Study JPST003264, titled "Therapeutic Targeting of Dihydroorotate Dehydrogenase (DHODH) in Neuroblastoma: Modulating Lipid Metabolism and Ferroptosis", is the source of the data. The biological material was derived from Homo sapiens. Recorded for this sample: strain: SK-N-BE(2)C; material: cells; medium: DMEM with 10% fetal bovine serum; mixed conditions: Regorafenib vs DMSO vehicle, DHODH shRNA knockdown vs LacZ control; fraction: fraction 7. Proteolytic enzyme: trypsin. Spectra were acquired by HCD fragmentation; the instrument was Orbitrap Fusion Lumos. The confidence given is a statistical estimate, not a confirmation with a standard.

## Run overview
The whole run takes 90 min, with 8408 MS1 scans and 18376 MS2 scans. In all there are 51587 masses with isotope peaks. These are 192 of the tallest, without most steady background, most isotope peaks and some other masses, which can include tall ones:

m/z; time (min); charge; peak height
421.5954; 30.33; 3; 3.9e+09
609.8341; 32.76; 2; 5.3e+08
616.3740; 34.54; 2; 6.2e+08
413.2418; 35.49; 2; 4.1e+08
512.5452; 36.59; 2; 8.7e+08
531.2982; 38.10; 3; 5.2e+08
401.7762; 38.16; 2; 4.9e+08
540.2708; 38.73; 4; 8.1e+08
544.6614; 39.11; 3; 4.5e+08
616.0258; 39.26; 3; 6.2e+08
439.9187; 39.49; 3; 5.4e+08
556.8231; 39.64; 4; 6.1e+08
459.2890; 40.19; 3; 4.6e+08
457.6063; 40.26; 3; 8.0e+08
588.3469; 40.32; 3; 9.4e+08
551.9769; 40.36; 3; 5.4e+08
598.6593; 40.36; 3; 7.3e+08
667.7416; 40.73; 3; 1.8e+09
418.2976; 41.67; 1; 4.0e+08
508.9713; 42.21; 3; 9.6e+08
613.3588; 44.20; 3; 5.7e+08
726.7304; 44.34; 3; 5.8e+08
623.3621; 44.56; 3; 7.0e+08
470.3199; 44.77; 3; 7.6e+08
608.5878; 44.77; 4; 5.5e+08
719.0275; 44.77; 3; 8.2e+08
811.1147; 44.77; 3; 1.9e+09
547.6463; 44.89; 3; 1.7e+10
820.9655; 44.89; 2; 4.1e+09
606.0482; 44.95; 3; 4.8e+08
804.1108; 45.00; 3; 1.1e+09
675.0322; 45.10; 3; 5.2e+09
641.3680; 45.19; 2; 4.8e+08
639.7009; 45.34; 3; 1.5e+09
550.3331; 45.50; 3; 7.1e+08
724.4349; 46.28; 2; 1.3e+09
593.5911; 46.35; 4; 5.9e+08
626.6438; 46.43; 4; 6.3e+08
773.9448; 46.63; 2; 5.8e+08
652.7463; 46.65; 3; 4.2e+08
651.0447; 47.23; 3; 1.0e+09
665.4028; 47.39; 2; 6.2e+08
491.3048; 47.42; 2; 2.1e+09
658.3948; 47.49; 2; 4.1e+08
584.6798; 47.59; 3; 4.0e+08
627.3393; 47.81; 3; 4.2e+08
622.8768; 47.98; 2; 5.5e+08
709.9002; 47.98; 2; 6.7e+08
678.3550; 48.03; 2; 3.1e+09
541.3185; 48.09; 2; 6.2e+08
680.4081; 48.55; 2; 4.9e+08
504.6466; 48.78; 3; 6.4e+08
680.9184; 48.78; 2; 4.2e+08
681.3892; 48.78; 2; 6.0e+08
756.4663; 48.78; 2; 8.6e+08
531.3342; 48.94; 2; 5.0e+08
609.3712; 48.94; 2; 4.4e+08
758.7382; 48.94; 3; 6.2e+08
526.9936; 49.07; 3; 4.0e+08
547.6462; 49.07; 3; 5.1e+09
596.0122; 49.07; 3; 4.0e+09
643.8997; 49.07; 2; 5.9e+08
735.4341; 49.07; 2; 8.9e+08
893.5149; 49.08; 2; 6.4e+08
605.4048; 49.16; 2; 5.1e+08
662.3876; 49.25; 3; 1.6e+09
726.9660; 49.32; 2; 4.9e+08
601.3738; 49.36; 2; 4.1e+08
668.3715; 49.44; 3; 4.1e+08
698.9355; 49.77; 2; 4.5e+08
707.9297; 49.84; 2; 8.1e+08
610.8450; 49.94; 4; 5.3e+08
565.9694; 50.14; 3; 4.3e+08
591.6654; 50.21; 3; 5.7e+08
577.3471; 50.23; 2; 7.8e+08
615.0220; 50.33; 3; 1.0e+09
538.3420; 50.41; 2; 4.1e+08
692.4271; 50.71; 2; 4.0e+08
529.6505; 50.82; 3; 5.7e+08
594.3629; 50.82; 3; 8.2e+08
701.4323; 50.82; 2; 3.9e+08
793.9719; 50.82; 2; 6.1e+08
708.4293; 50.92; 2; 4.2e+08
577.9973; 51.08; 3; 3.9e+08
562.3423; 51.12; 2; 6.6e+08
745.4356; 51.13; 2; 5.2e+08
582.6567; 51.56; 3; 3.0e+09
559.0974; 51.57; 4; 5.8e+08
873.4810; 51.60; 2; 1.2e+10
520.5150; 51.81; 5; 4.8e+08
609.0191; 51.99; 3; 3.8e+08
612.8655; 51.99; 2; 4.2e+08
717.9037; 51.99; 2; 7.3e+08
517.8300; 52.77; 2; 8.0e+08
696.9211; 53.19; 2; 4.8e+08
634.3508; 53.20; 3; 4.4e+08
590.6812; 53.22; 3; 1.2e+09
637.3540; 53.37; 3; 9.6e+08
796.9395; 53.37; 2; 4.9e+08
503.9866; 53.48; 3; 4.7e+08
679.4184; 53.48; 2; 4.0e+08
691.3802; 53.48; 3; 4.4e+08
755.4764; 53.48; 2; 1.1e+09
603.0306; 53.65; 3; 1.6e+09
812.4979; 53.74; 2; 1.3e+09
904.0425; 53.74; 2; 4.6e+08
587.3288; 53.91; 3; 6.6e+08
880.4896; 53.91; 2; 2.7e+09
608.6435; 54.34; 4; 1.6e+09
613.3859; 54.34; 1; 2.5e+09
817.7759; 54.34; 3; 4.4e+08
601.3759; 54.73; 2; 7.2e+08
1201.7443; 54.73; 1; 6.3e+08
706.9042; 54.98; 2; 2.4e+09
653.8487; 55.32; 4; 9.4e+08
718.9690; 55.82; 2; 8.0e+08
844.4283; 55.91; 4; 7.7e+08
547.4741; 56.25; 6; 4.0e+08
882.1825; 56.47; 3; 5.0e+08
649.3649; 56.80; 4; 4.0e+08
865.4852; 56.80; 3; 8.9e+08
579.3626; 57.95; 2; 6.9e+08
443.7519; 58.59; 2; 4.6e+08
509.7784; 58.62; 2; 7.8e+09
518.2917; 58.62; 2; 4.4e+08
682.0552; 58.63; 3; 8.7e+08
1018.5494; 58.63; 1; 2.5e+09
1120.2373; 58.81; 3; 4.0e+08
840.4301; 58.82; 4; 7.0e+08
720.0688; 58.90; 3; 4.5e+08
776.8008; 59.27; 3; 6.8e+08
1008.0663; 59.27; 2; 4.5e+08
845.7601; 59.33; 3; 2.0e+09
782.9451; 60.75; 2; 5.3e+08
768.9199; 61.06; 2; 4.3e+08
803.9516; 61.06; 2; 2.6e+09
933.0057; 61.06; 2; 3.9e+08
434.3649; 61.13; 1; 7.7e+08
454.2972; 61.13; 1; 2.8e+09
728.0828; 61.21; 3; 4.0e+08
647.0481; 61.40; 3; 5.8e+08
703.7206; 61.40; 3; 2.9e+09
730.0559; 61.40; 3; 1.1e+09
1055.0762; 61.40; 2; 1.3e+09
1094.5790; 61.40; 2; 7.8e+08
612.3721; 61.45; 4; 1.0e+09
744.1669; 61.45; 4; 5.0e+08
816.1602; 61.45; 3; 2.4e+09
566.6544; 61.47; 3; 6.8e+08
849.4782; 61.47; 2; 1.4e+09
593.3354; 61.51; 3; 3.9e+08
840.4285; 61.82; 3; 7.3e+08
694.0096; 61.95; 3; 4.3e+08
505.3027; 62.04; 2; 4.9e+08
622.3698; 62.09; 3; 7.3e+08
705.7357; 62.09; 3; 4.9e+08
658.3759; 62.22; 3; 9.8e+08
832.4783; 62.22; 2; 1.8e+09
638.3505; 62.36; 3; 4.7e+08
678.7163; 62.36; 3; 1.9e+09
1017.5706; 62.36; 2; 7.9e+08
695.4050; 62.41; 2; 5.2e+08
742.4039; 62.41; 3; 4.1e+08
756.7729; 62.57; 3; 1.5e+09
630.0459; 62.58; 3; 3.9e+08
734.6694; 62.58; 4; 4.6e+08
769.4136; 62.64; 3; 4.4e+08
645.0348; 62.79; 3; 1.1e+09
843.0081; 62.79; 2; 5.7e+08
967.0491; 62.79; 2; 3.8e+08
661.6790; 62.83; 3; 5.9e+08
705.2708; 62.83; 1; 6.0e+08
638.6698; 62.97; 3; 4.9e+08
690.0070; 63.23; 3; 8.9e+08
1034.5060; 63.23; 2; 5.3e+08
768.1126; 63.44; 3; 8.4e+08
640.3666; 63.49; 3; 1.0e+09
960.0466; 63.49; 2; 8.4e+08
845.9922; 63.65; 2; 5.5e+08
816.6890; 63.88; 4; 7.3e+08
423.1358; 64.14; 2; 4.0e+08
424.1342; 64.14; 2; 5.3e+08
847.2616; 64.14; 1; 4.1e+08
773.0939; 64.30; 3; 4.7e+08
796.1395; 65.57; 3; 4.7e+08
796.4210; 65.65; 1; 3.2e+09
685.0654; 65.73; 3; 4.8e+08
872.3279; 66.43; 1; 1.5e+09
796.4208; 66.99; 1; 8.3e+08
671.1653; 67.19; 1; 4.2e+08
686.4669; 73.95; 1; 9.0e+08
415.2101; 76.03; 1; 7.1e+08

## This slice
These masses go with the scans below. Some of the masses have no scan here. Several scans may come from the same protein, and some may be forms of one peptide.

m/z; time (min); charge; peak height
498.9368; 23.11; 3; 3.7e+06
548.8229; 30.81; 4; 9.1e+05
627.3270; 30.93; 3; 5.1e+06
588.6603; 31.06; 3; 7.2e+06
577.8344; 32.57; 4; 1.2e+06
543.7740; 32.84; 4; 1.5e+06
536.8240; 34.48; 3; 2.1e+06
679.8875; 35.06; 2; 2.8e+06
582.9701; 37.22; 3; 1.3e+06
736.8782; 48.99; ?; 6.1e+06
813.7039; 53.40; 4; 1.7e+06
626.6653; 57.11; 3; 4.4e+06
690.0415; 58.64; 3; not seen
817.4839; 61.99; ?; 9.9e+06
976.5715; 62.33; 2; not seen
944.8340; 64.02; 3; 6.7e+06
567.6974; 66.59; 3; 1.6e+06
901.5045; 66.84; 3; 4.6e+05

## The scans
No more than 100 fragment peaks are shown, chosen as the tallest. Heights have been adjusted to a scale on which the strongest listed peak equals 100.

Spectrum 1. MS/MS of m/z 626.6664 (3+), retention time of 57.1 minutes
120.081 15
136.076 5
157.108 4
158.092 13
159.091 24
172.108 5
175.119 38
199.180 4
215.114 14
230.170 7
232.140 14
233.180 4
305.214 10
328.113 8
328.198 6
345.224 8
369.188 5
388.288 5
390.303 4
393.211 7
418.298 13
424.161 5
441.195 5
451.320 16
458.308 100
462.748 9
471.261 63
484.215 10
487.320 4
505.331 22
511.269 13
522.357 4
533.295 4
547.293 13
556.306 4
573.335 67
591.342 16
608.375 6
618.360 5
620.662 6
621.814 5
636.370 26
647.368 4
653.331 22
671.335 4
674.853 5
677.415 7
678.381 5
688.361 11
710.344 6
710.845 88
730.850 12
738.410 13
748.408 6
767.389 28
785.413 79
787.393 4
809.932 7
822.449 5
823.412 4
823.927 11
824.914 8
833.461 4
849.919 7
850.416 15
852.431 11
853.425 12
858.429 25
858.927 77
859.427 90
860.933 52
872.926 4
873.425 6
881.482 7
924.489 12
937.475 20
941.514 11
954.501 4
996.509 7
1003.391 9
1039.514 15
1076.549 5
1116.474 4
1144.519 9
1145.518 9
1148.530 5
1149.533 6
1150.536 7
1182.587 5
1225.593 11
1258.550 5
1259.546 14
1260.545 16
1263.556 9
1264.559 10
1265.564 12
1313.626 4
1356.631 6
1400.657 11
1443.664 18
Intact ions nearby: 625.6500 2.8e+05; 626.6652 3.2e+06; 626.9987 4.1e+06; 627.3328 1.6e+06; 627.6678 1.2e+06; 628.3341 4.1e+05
Candidate peptides: {"(tmtpro)-LSMWDRPDDLIGR": "secure, 99%"}
Source protein: Transcription elongation regulator 1 (TCERG1, O14776)
Peak annotations: y1 = 175.119; y2 = 232.140; y3 = 345.224; y4 = 458.308; y5 = 573.335; y6 = 688.361; y7 = 785.413; y7++ = 393.211; y8 = 941.514; y8++ = 471.261; y10++ = 621.814; y12++ = 730.850; b1 = 418.298; b2 = 505.331; b3 = 636.370; b4 = 822.449; b5 = 937.475; b6++ = 547.293; b8++ = 653.331; b9++ = 710.845; b10++ = 767.389; b11++ = 823.927; y1-H2O = 157.108; y1-NH3 = 158.092; y2-NH3 = 215.114; y3-NH3 = 328.198; y5-NH3 = 556.306; y6-NH3 = 671.335; y8-NH3 = 924.489; y8-NH3++ = 462.748; y9-NH3 = 1039.514; y10-NH3 = 1225.593; y11-NH3 = 1356.631; y12-NH3 = 1443.664; b2-H2O = 487.320; b3-H2O = 618.360; b6-NH3 = 1076.549; a1 = 390.303; a3 = 608.375; parent-H2O+++ = 620.662; internal PDD = 328.113; internal DRP = 369.188; internal PDDL = 441.195; internal DRPD = 484.215; immonium W = 159.091; tag ion = 305.214

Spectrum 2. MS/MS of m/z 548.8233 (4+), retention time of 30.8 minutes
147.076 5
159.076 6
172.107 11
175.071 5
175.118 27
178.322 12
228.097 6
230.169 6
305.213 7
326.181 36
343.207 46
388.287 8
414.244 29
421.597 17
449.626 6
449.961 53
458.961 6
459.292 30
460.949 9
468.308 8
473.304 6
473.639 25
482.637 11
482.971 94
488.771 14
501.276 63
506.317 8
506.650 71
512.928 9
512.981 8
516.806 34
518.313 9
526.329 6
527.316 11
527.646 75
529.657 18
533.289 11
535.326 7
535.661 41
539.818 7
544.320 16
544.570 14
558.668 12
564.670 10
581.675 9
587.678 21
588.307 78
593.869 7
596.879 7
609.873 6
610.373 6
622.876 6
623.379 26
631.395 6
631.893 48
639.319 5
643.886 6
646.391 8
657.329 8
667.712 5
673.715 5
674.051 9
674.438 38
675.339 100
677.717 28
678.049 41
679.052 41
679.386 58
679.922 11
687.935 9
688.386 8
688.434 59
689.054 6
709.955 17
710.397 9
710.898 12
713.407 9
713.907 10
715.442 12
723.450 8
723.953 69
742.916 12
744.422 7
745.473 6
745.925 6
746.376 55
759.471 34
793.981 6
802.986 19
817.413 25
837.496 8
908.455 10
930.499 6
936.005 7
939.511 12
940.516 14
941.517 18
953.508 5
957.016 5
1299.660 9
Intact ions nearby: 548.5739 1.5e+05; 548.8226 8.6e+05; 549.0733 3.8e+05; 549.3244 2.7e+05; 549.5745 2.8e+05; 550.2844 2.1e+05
Candidate peptides: {"(tmtpro)-RK(tmtpro)PASGGLAASSSAPAR": "secure, 99%"}
Source protein: DNA mismatch repair protein Msh3 (MSH3, P20585)
Peak annotations: y1 = 175.118; y3 = 343.207; y3++ = 172.107; y4 = 414.244; y5 = 501.276; y6 = 588.307; y7 = 675.339; y8 = 746.376; y9 = 817.413; y10 = 930.499; y15 = 1299.660; b7++ = 631.893; b7+++ = 421.597; b8++ = 688.434; b8+++ = 459.292; b9++ = 723.953; b9+++ = 482.971; b10++ = 759.471; b10+++ = 506.650; b11++ = 802.986; b11+++ = 535.661; b12+++ = 564.670; y3-NH3 = 326.181; y7-H2O = 657.329; b7-NH3++ = 623.379; b8-NH3++ = 679.922; b9-NH3++ = 715.442; b11-H2O++ = 793.981; b12-H2O++ = 837.496; parent-H2O++++ = 544.320; parent-NH3++++ = 544.570; internal SS-CO = 147.076; internal AS = 159.076; internal SS = 175.071; tag ion = 305.213

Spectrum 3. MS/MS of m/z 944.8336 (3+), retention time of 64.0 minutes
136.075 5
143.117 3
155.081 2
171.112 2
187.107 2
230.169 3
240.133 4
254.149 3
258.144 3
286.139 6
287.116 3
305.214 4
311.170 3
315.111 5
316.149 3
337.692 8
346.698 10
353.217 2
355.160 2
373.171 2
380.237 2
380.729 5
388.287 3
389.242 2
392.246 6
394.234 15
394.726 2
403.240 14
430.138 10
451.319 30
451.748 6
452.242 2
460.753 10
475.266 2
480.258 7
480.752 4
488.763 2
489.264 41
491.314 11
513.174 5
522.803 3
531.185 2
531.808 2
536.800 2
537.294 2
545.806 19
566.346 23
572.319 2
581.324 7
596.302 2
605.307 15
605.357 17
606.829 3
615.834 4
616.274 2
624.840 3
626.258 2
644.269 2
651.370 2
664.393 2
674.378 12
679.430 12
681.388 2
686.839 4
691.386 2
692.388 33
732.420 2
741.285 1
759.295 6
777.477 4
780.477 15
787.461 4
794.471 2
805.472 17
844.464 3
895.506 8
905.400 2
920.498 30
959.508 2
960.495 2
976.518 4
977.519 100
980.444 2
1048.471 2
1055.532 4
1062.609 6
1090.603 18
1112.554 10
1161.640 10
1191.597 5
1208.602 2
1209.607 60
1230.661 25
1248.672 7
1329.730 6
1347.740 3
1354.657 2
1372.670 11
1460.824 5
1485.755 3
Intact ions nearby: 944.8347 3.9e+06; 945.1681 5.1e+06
Candidate peptides: {"(tmtpro)-SVNSLDGLASVLYPGC(cam)DTLDK(tmtpro)": "secure, 99%"}
Source protein: Fatty acid CoA ligase Acsl3 (ACSL3, O95573)
Peak annotations: y1 = 451.319; y2 = 566.346; y3 = 679.430; y4 = 780.477; y5 = 895.506; y6 = 1055.532; y7 = 1112.554; y8 = 1209.607; y8++ = 605.307; y9 = 1372.670; y9++ = 686.839; y10 = 1485.755; b1 = 392.246; b2 = 491.314; b3 = 605.357; b4 = 692.388; b5 = 805.472; b6 = 920.498; b7 = 977.519; b8 = 1090.603; b9 = 1161.640; b10 = 1248.672; b11 = 1347.740; b12 = 1460.824; y8-H2O = 1191.597; y8-H2O++ = 596.302; y9-H2O = 1354.657; b4-H2O = 674.378; b5-H2O = 787.461; b7-H2O = 959.508; b7-NH3 = 960.495; b10-H2O = 1230.661; b11-H2O = 1329.730; a4 = 664.393; a5 = 777.477; a8 = 1062.609; internal GL-CO = 143.117; internal PG = 155.081; internal GL = 171.112; internal SV = 187.107; internal ASV-H2O = 240.133; internal ASV = 258.144; internal LDG = 286.139; internal PGC(cam) = 315.111; internal SLD = 316.149; internal SLDG = 373.171; internal PGC(cam)D = 430.138; internal PGC(cam)DT = 531.185; internal PGC(cam)DTL = 644.269; immonium Y = 136.075; tag ion = 305.214

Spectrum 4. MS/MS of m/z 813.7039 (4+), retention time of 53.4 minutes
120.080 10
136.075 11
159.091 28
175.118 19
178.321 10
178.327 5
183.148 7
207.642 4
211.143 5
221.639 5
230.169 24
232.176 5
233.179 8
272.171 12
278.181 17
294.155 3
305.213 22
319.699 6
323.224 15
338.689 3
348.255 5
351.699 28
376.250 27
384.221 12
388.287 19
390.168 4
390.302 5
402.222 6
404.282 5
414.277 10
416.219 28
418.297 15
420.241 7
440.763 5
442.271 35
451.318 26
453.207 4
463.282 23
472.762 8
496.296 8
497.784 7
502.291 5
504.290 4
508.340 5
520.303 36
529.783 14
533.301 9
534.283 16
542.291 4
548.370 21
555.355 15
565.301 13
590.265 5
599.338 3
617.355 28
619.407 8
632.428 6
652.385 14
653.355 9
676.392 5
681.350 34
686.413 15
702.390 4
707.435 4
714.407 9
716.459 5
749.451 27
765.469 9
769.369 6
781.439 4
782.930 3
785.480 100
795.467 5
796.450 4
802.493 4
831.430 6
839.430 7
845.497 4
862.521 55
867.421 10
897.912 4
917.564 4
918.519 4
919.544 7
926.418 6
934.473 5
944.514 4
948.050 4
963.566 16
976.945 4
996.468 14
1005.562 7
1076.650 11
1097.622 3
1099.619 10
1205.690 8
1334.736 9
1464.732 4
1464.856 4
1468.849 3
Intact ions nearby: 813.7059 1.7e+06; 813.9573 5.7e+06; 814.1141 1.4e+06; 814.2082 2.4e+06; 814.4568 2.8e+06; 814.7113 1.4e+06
Candidate peptides: {"(tmtpro)-HLM(ox)ELNALDK(tmtpro)QEELTPLGVHLAR": "secure, 99%"}
Source protein: ATP-dependent DNA/RNA helicase DHX36 (DHX36, Q9H2U1)
Peak annotations: y1 = 175.118; y4 = 496.296; y6 = 652.385; y7 = 765.469; y8 = 862.521; y9 = 963.566; y10 = 1076.650; y11 = 1205.690; y12 = 1334.736; y14++ = 948.050; y15++ = 1005.562; y17++ = 1097.622; b1 = 442.271; b1++ = 221.639; b2 = 555.355; b2++ = 278.181; b3 = 702.390; b3++ = 351.699; b4 = 831.430; b4++ = 416.219; b5 = 944.514; b5++ = 472.762; b6++ = 529.783; b7++ = 565.301; y8-NH3 = 845.497; a1 = 414.277; internal GVH = 294.155; internal LM(ox)E = 390.168; internal PLGVH = 504.290; internal DK(tmtpro)Q = 676.392; tag ion = 305.213

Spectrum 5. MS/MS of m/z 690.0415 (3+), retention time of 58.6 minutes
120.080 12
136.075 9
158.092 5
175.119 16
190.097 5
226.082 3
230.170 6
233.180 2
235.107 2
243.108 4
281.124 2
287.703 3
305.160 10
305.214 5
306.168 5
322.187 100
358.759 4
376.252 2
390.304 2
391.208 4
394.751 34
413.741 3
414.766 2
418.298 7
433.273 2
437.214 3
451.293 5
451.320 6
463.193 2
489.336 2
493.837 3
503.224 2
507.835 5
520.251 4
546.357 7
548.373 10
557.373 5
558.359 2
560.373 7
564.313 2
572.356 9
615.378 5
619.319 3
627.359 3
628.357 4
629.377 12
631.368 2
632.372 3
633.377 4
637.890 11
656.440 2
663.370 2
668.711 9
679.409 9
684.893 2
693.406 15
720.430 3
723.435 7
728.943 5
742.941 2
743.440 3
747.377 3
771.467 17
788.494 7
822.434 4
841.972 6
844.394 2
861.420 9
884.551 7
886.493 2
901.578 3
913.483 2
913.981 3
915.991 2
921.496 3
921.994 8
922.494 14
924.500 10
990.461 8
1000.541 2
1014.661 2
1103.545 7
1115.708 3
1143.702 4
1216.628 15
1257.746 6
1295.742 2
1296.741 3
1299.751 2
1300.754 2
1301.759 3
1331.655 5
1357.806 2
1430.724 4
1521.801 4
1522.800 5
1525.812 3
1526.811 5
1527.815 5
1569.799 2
Candidate peptides: {"(tmtpro)-IRVDIIENQVM(ox)DFR": "secure, 99%"}
Source protein: Glutathione S-transferase Mu 3 (GSTM3, P21266)
Peak annotations: y1 = 175.119; y2 = 322.187; y3 = 437.214; b1 = 418.298; b2++ = 287.703; b4 = 788.494; b4++ = 394.751; b5 = 901.578; b5++ = 451.293; b6 = 1014.661; b6++ = 507.835; b7 = 1143.702; b7++ = 572.356; b8 = 1257.746; b8++ = 629.377; b9++ = 693.406; b10++ = 742.941; y1-NH3 = 158.092; y2-NH3 = 305.160; y4-CH4SO = 520.251; y5-CH4SO = 619.319; y6-CH4SO = 747.377; y7-CH4SO = 861.420; y8-CH4SO = 990.461; y9-CH4SO = 1103.545; y10-CH4SO = 1216.628; y11-CH4SO = 1331.655; y12-CH4SO = 1430.724; b2-NH3 = 557.373; b3-NH3 = 656.440; b4-NH3 = 771.467; b5-NH3 = 884.551; b9-NH3++ = 684.893; a1 = 390.304; a7 = 1115.708; parent-CH4SO+++ = 668.711; internal NQ = 243.108; immonium F = 120.080; tag ion = 305.214; b10++ iso1 = 743.440

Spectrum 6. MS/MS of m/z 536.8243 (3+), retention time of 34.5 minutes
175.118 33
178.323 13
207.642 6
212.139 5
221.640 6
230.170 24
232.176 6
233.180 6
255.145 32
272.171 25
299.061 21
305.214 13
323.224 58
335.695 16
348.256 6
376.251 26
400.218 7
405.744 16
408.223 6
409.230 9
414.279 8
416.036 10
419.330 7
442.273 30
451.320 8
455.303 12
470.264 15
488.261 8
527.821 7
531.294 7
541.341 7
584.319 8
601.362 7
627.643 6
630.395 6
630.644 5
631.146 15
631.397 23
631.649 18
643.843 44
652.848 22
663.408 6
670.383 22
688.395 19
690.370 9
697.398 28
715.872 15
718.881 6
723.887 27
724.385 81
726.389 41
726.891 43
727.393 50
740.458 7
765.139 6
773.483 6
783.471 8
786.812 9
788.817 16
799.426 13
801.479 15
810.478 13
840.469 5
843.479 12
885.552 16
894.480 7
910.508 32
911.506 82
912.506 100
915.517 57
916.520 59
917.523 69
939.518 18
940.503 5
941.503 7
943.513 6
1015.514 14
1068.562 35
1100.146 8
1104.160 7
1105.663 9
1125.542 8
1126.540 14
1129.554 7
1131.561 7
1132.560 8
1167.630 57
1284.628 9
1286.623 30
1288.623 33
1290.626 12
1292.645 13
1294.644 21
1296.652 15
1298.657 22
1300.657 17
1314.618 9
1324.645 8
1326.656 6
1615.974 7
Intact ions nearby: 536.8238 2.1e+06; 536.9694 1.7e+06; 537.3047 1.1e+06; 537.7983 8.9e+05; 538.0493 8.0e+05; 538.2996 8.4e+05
Candidate peptides: no confident match

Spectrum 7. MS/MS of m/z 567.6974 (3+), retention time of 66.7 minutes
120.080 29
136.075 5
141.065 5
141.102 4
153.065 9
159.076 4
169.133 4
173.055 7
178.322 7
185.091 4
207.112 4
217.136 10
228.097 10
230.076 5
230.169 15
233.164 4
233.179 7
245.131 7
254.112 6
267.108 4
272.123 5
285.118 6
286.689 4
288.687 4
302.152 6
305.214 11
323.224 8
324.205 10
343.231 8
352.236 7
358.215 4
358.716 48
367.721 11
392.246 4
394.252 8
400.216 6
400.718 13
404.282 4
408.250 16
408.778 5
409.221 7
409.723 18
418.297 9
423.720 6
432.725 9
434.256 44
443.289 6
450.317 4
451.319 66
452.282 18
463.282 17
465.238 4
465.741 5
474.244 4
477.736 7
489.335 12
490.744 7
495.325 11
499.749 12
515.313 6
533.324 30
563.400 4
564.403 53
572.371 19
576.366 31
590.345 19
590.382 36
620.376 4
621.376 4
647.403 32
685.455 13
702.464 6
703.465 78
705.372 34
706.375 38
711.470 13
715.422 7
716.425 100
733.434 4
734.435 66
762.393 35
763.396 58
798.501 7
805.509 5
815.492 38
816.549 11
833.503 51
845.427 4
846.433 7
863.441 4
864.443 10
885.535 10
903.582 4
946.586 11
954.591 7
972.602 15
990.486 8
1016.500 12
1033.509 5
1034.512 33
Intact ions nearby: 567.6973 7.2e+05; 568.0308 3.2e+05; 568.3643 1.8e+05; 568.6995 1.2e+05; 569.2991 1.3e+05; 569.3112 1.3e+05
Candidate peptides: {"(tmtpro)-IATLISSFLK(tmtpro)": "secure, 99%"}
Source protein: Phosphoacetylglucosamine mutase (PGM3, O95394)
Peak annotations: y1 = 451.319; y2 = 564.403; y3 = 711.470; y4 = 798.501; y5 = 885.535; b1 = 418.297; b2 = 489.335; b3 = 590.382; b4 = 703.465; b5 = 816.549; b6 = 903.582; b3-H2O = 572.371; b4-H2O = 685.455; b7-H2O = 972.602; immonium F = 120.080; tag ion = 305.214

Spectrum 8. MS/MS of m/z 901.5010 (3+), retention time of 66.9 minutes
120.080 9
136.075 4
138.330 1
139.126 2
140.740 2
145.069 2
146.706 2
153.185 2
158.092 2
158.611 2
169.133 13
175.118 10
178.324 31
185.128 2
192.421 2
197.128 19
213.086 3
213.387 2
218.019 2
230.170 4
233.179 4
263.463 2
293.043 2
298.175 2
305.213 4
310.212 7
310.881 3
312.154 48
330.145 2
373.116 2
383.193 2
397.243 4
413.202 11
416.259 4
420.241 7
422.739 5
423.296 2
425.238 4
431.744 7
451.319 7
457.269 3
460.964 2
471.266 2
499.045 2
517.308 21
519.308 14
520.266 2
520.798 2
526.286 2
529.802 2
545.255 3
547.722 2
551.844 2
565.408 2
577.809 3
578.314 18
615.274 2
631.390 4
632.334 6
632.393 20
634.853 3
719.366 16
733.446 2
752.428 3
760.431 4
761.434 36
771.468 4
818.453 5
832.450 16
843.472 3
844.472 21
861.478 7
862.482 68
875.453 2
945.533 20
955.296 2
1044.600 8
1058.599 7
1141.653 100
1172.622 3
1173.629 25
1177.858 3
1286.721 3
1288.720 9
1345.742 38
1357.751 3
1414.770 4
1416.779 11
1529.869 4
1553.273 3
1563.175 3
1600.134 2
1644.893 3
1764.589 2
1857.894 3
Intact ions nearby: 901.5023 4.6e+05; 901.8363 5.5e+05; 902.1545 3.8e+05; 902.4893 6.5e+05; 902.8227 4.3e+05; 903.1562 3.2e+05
Candidate peptides: {"(tmtpro)-DVLETPVDLAGFPVLLSDTAGLR": "secure, 99%"}
Source protein: 5-taurinomethyluridine-[tRNA] synthase subunit GTPB3, mitochondrial (GTPBP3, Q969Y2)
Peak annotations: y1 = 175.118; y4 = 416.259; y5 = 517.308; y6 = 632.334; y7 = 719.366; y8 = 832.450; y9 = 945.533; y10 = 1044.600; y11 = 1141.653; y12 = 1288.720; y13 = 1345.742; y14 = 1416.779; y15 = 1529.869; y16 = 1644.893; b1 = 420.241; b2 = 519.308; b3 = 632.393; b4 = 761.434; b5 = 862.482; b7 = 1058.599; b8 = 1173.629; b9 = 1286.721; b10 = 1357.751; b11 = 1414.770; y1-NH3 = 158.092; b5-H2O = 844.472; internal PV-CO = 169.133; internal LA = 185.128; internal PV = 197.128; internal TPV = 298.175; internal PVL = 310.212; internal PVD = 312.154; internal TPVD = 413.202; internal PVLL = 423.296; internal PVDL = 425.238; immonium F = 120.080; tag ion = 305.213

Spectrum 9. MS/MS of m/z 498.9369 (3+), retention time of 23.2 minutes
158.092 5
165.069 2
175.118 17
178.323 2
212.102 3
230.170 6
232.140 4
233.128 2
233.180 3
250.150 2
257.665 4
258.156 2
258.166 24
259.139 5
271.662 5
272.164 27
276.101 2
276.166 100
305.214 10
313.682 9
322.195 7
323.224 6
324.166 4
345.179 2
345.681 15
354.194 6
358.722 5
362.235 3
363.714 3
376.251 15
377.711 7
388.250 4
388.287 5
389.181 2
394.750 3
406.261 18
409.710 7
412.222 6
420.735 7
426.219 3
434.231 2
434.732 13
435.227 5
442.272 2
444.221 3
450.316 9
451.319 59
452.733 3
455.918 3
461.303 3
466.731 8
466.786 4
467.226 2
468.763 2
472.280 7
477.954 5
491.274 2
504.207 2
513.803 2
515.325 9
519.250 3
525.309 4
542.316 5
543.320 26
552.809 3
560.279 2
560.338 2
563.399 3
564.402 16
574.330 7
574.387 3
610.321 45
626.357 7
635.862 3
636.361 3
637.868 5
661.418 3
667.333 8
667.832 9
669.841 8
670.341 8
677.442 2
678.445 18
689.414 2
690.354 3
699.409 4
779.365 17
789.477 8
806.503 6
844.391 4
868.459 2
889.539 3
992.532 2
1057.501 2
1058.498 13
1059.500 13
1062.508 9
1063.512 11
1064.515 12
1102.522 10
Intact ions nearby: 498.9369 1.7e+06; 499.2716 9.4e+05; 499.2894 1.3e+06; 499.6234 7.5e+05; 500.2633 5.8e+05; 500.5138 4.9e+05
Candidate peptides: {"(tmtpro)-APSRPYQDTR": "secure, 99%"}
Source protein: Tight junction protein 2 (TJP2, Q9UDY2)
Peak annotations: y1 = 175.118; y2 = 276.166; y4 = 519.250; y6 = 779.365; y9++ = 560.279; b1 = 376.251; b3 = 560.338; b4++ = 358.722; b7++ = 552.809; b8++ = 610.321; y1-NH3 = 158.092; y2-H2O = 258.156; y2-NH3 = 259.139; y9-NH3 = 1102.522; b4-NH3 = 699.409; internal PYQ = 389.181; internal PYQD = 504.207; tag ion = 305.214

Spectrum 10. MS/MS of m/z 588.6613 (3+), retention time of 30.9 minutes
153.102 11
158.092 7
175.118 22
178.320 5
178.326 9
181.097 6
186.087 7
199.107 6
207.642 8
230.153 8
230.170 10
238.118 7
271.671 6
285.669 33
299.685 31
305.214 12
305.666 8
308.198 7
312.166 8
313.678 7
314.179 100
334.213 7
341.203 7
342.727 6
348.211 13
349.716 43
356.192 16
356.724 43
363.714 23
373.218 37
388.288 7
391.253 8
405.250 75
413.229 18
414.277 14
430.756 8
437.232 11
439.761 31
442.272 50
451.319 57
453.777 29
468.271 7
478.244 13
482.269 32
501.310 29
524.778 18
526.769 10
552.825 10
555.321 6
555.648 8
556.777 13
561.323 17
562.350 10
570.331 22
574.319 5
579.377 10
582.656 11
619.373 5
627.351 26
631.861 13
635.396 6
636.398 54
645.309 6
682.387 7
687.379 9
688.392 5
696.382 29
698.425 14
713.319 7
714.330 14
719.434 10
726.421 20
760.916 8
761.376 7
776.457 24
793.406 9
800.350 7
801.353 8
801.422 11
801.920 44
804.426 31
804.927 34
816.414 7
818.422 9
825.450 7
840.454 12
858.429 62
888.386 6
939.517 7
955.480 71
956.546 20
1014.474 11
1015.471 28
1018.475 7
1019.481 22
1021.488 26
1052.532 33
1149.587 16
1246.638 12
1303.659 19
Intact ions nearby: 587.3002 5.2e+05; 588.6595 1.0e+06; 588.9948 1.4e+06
Candidate peptides: {"(tmtpro)-RGPPPPPTASEPTR": "secure, 99%"}
Source protein: Transcription elongation regulator 1 (TCERG1, O14776)
Peak annotations: y1 = 175.118; y3 = 373.218; y7 = 761.376; y8 = 858.429; y9 = 955.480; y9++ = 478.244; y10 = 1052.532; y10++ = 526.769; y11 = 1149.587; y12 = 1246.638; y13 = 1303.659; b3++ = 308.198; b4++ = 356.724; b5++ = 405.250; b6++ = 453.777; b8++ = 552.825; b10++ = 631.861; b11++ = 696.382; y1-NH3 = 158.092; y3-NH3 = 356.192; b2-NH3 = 501.310; b3-NH3++ = 299.685; b4-NH3++ = 348.211; b11-H2O++ = 687.379; parent-H2O+++ = 582.656; tag ion = 305.214

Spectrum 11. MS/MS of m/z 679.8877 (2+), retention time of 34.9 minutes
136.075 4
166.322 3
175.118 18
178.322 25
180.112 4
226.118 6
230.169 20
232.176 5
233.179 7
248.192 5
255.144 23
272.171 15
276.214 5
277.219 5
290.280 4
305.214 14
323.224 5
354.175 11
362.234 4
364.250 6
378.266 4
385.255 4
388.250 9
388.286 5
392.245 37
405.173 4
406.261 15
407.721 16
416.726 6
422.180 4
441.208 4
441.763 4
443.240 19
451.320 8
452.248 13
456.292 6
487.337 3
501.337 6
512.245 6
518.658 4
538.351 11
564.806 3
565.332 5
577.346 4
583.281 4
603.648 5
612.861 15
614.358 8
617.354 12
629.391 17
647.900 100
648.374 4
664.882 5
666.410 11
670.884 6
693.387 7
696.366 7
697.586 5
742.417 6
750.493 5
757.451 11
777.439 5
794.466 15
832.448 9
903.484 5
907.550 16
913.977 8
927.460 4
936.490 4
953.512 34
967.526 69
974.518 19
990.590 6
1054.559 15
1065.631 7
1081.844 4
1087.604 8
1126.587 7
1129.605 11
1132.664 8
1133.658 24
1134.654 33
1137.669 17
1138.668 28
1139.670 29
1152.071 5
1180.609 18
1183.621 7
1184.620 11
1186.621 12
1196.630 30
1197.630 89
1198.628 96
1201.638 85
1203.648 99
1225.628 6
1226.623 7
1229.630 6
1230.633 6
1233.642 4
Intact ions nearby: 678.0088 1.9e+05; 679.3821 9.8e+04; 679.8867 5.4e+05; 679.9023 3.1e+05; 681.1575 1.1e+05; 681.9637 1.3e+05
Candidate peptides: {"(tmtpro)-SPQQSAALPR": "secure, 99%"}
Source protein: Condensin-2 complex subunit H2 (NCAPH2, Q6IBW4)
Peak annotations: y1 = 175.118; y2 = 272.171; y3 = 385.255; y4 = 456.292; y6 = 614.358; y7 = 742.417; y9 = 967.526; b1 = 392.245; b3 = 617.354; b5 = 832.448; b6 = 903.484; b7 = 974.518; b8 = 1087.604; y2-NH3 = 255.144; a1 = 364.250; parent-H2O++ = 670.884; tag ion = 305.214

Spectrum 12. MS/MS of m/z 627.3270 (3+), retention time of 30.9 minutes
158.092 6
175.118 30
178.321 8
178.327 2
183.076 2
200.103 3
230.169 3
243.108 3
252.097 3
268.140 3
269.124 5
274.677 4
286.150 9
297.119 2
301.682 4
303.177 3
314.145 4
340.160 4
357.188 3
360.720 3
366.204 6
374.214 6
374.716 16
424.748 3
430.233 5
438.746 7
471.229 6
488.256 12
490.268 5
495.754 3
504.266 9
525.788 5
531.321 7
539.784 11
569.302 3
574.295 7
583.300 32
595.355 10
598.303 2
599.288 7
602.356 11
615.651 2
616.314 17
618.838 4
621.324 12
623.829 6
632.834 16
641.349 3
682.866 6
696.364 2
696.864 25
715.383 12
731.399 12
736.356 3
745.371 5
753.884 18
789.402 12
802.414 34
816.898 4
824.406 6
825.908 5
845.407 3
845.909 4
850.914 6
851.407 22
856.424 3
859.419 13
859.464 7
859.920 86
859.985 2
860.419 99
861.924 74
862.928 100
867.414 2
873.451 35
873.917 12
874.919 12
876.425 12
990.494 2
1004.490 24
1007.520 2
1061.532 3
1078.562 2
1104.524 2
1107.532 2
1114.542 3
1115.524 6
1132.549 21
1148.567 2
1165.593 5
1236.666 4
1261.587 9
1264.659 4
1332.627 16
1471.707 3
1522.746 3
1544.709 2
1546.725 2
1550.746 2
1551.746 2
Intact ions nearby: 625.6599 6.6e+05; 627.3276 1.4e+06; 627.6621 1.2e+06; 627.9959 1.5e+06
Candidate peptides: {"(tmtpro)-SRAEQMASVQNAQR": "secure, 99%"}
Source protein: Tight junction protein 2 (TJP2, Q9UDY2)
Peak annotations: y1 = 175.118; y2 = 303.177; y3 = 374.214; y4 = 488.256; y5 = 616.314; y6 = 715.383; y7 = 802.414; y8 = 873.451; y9 = 1004.490; y10 = 1132.549; y11 = 1261.587; y12 = 1332.627; b2++ = 274.677; b4++ = 374.716; b5++ = 438.746; b6 = 1007.520; b6++ = 504.266; b7 = 1078.562; b7++ = 539.784; b8 = 1165.593; b8++ = 583.300; b9 = 1264.659; b9++ = 632.834; b10++ = 696.864; b11++ = 753.884; b12++ = 789.402; y1-NH3 = 158.092; y2-NH3 = 286.150; y3-NH3 = 357.188; y4-NH3 = 471.229; y5-NH3 = 599.288; y8-NH3 = 856.424; y10-H2O = 1114.542; y10-NH3 = 1115.524; y13-NH3 = 1471.707; y13-NH3++ = 736.356; b2-NH3 = 531.321; b3-NH3 = 602.356; b3-NH3++ = 301.682; b4-NH3 = 731.399; b4-NH3++ = 366.204; b5-NH3 = 859.464; b5-NH3++ = 430.233; b6-NH3 = 990.494; b6-NH3++ = 495.754; b7-NH3 = 1061.532; b8-NH3 = 1148.567; b8-H2O++ = 574.295; b9-H2O++ = 623.829; b11-NH3++ = 745.371; a9 = 1236.666; parent-H2O+++ = 621.324; internal AQ = 200.103; internal QN = 243.108; internal QNA = 314.145

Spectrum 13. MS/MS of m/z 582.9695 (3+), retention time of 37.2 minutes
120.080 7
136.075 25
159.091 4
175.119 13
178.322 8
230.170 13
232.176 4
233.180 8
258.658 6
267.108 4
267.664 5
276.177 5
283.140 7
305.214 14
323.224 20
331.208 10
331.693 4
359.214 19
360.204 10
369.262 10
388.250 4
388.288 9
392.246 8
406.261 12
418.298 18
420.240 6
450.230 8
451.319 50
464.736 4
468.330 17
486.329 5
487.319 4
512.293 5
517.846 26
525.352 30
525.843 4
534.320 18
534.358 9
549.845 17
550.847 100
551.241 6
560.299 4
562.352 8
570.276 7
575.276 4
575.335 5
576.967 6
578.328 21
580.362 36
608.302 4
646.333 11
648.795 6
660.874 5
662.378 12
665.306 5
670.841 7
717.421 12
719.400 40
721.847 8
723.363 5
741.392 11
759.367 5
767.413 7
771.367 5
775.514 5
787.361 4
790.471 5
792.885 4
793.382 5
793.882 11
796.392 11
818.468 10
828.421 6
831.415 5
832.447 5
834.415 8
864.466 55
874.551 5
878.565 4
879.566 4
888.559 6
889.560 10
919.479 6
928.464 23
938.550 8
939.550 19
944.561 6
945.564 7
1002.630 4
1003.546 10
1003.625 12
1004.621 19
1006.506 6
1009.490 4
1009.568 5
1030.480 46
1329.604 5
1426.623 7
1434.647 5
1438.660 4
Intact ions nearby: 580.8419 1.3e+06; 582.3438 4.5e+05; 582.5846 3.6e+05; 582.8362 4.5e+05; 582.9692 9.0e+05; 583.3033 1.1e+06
Candidate peptides: {"(tmtpro)-LC(cam)YSSDHEK(tmtpro)": "secure, 99%"}
Source protein: Glutathione S-transferase Mu 3 (GSTM3, P21266)
Peak annotations: y1 = 451.319; y2 = 580.362; y3 = 717.421; y3++ = 359.214; y4 = 832.447; y5 = 919.479; y6 = 1006.506; y8 = 1329.604; y8++ = 665.306; b1 = 418.298; b2 = 578.328; b3 = 741.392; b4 = 828.421; b6 = 1030.480; b8++ = 648.795; y2-H2O = 562.352; parent-H2O+++ = 576.967; immonium Y = 136.075; tag ion = 305.214

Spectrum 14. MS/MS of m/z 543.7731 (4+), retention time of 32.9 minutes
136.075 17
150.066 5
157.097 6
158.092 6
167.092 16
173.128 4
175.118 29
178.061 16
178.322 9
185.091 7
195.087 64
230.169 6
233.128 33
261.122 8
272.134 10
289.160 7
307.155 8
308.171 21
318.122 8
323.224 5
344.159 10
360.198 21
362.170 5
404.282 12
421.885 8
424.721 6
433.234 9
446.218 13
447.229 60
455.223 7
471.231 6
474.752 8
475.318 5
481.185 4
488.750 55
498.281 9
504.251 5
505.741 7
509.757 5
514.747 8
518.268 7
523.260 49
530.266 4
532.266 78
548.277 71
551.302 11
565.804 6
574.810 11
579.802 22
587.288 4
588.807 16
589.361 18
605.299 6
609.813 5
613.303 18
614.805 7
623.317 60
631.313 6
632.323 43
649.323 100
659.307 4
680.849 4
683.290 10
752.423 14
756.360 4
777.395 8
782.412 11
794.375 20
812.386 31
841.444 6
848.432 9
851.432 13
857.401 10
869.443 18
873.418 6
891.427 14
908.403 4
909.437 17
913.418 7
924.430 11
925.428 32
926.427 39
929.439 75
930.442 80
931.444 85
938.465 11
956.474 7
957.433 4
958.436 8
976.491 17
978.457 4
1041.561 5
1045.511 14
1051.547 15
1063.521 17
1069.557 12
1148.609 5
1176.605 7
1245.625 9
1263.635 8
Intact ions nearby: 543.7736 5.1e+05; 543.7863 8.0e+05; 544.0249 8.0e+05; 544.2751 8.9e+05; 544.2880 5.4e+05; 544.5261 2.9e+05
Candidate peptides: unassigned

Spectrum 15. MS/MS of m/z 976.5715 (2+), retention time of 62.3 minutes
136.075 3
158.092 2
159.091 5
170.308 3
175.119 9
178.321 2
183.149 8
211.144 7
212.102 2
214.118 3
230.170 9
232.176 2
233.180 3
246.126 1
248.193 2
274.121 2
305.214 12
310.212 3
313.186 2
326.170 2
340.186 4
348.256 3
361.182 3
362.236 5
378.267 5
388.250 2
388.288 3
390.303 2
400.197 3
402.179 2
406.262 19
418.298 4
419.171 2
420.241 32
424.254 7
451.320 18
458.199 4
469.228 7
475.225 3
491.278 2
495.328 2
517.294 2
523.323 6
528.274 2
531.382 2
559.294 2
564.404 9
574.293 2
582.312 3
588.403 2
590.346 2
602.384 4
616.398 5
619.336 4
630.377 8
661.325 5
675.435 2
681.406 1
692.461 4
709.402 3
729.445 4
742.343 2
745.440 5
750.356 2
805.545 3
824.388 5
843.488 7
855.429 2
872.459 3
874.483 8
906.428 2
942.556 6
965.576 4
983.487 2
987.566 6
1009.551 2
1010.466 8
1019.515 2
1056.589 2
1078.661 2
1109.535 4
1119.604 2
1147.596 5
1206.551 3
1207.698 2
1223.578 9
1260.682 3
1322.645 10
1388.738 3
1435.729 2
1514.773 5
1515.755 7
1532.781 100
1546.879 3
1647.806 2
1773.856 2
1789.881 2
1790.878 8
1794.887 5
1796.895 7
Candidate peptides: {"(tmtpro)-TPLEELC(cam)LQIK(tmtpro)": "secure, 99%"}
Source protein: ATP-dependent DNA/RNA helicase DHX36 (DHX36, Q9H2U1)
Peak annotations: y1 = 451.320; y2 = 564.404; y3 = 692.461; y4 = 805.545; y5 = 965.576; y6 = 1078.661; y7 = 1207.698; y10 = 1546.879; b1 = 406.262; b3 = 616.398; b4 = 745.440; b5 = 874.483; b6 = 987.566; b7 = 1147.596; b8 = 1260.682; b9 = 1388.738; y3-NH3 = 675.435; a1 = 378.267; a3 = 588.403; a7 = 1119.604; internal PLE = 340.186; internal C(cam)LQ = 402.179; internal PLEE = 469.228; internal PLEEL = 582.312; internal PLEELC(cam) = 742.343; tag ion = 305.214

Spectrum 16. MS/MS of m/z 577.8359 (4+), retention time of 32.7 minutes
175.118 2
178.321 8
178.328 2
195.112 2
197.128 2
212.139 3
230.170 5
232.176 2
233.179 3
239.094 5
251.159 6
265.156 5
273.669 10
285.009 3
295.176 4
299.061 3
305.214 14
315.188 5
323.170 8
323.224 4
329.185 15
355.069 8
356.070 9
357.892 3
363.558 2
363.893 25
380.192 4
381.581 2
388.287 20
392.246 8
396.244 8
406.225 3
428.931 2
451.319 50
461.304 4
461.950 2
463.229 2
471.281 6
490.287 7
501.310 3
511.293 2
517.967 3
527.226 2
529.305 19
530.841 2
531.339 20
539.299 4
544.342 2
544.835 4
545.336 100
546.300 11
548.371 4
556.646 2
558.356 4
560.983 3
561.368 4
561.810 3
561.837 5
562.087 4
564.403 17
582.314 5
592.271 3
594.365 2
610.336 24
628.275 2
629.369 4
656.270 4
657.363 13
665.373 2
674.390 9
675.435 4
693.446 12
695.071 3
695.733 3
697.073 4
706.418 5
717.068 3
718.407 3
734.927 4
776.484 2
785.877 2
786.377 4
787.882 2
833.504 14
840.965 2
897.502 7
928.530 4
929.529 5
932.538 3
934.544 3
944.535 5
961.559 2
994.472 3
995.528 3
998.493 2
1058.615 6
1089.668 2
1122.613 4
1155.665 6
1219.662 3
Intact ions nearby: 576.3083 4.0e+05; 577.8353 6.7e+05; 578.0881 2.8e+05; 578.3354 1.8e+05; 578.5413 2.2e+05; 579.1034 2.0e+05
Candidate peptides: {"(tmtpro)-SHQK(tmtpro)PPQGM(ox)EIK(tmtpro)": "secure, 99%"}
Source protein: Phosphoacetylglucosamine mutase (PGM3, O95394)
Peak annotations: y1 = 451.319; y2 = 564.403; y3 = 693.446; y5 = 897.502; y7 = 1122.613; y7++ = 561.810; y8 = 1219.662; y8++ = 610.336; b1 = 392.246; b2 = 529.305; b2++ = 265.156; b3 = 657.363; b3++ = 329.185; b4 = 1089.668; b4++ = 545.336; b4+++ = 363.893; b5+++ = 396.244; b7++ = 706.418; b7+++ = 471.281; b8++ = 734.927; b8+++ = 490.287; b9+++ = 539.299; b10+++ = 582.314; y3-H2O = 675.435; y4-CH4SO = 776.484; y5-CH4SO = 833.504; y6-CH4SO = 961.559; y7-CH4SO = 1058.615; y8-CH4SO = 1155.665; b2-H2O = 511.293; a2 = 501.310; a3 = 629.369; parent-CH4SO++++ = 561.837; internal PP = 195.112; internal PPQ = 323.170; internal PPQG = 380.192; internal PPQGM(ox) = 527.226; internal QK(tmtpro) = 561.368; internal PPQGM(ox)E = 656.270; tag ion = 305.214; parent-CH4SO++++ iso1 = 562.087

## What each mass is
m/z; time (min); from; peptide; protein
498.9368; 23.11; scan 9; (tmtpro)-APSRPYQDTR; TJP2
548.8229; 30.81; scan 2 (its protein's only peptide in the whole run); (tmtpro)-RK(tmtpro)PASGGLAASSSAPAR; MSH3 (rests on one peptide)
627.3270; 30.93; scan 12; (tmtpro)-SRAEQMASVQNAQR; TJP2
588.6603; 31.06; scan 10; (tmtpro)-RGPPPPPTASEPTR; TCERG1
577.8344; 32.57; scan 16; (tmtpro)-SHQK(tmtpro)PPQGM(ox)EIK(tmtpro); PGM3
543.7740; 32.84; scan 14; unlabelled; -
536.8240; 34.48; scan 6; unlabelled; -
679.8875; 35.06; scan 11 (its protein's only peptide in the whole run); (tmtpro)-SPQQSAALPR; NCAPH2 (rests on one peptide)
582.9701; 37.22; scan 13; (tmtpro)-LC(cam)YSSDHEK(tmtpro); GSTM3
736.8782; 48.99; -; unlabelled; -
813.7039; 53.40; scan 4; (tmtpro)-HLM(ox)ELNALDK(tmtpro)QEELTPLGVHLAR; DHX36
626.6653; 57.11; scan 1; (tmtpro)-LSMWDRPDDLIGR; TCERG1
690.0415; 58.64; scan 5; (tmtpro)-IRVDIIENQVM(ox)DFR; GSTM3
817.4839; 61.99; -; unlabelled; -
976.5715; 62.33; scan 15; (tmtpro)-TPLEELC(cam)LQIK(tmtpro); DHX36
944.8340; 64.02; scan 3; (tmtpro)-SVNSLDGLASVLYPGC(cam)DTLDK(tmtpro); ACSL3
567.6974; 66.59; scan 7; (tmtpro)-IATLISSFLK(tmtpro); PGM3
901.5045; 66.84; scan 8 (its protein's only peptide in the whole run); (tmtpro)-DVLETPVDLAGFPVLLSDTAGLR; GTPBP3 (rests on one peptide)

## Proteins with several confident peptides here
- Scans 1 and 10: 2 peptides of Transcription elongation regulator 1 (TCERG1, O14776). These scans cover residues 553-565 and 1081-1094 of its 1098 residues.
- Scans 4 and 15: 2 peptides of ATP-dependent DNA/RNA helicase DHX36 (DHX36, Q9H2U1). These scans cover residues 634-644 and 673-695 of its 1008 residues.
- Scans 5 and 13: 2 peptides of Glutathione S-transferase Mu 3 (GSTM3, P21266). These scans cover residues 99-112 and 118-126 of its 225 residues.
- Scans 7 and 16: 2 peptides of Phosphoacetylglucosamine mutase (PGM3, O95394). These scans cover residues 256-267 and 301-310 of its 542 residues.
- Scans 9 and 12: 2 peptides of Tight junction protein 2 (TJP2, Q9UDY2). These scans cover residues 663-676 and 1145-1154 of its 1190 residues.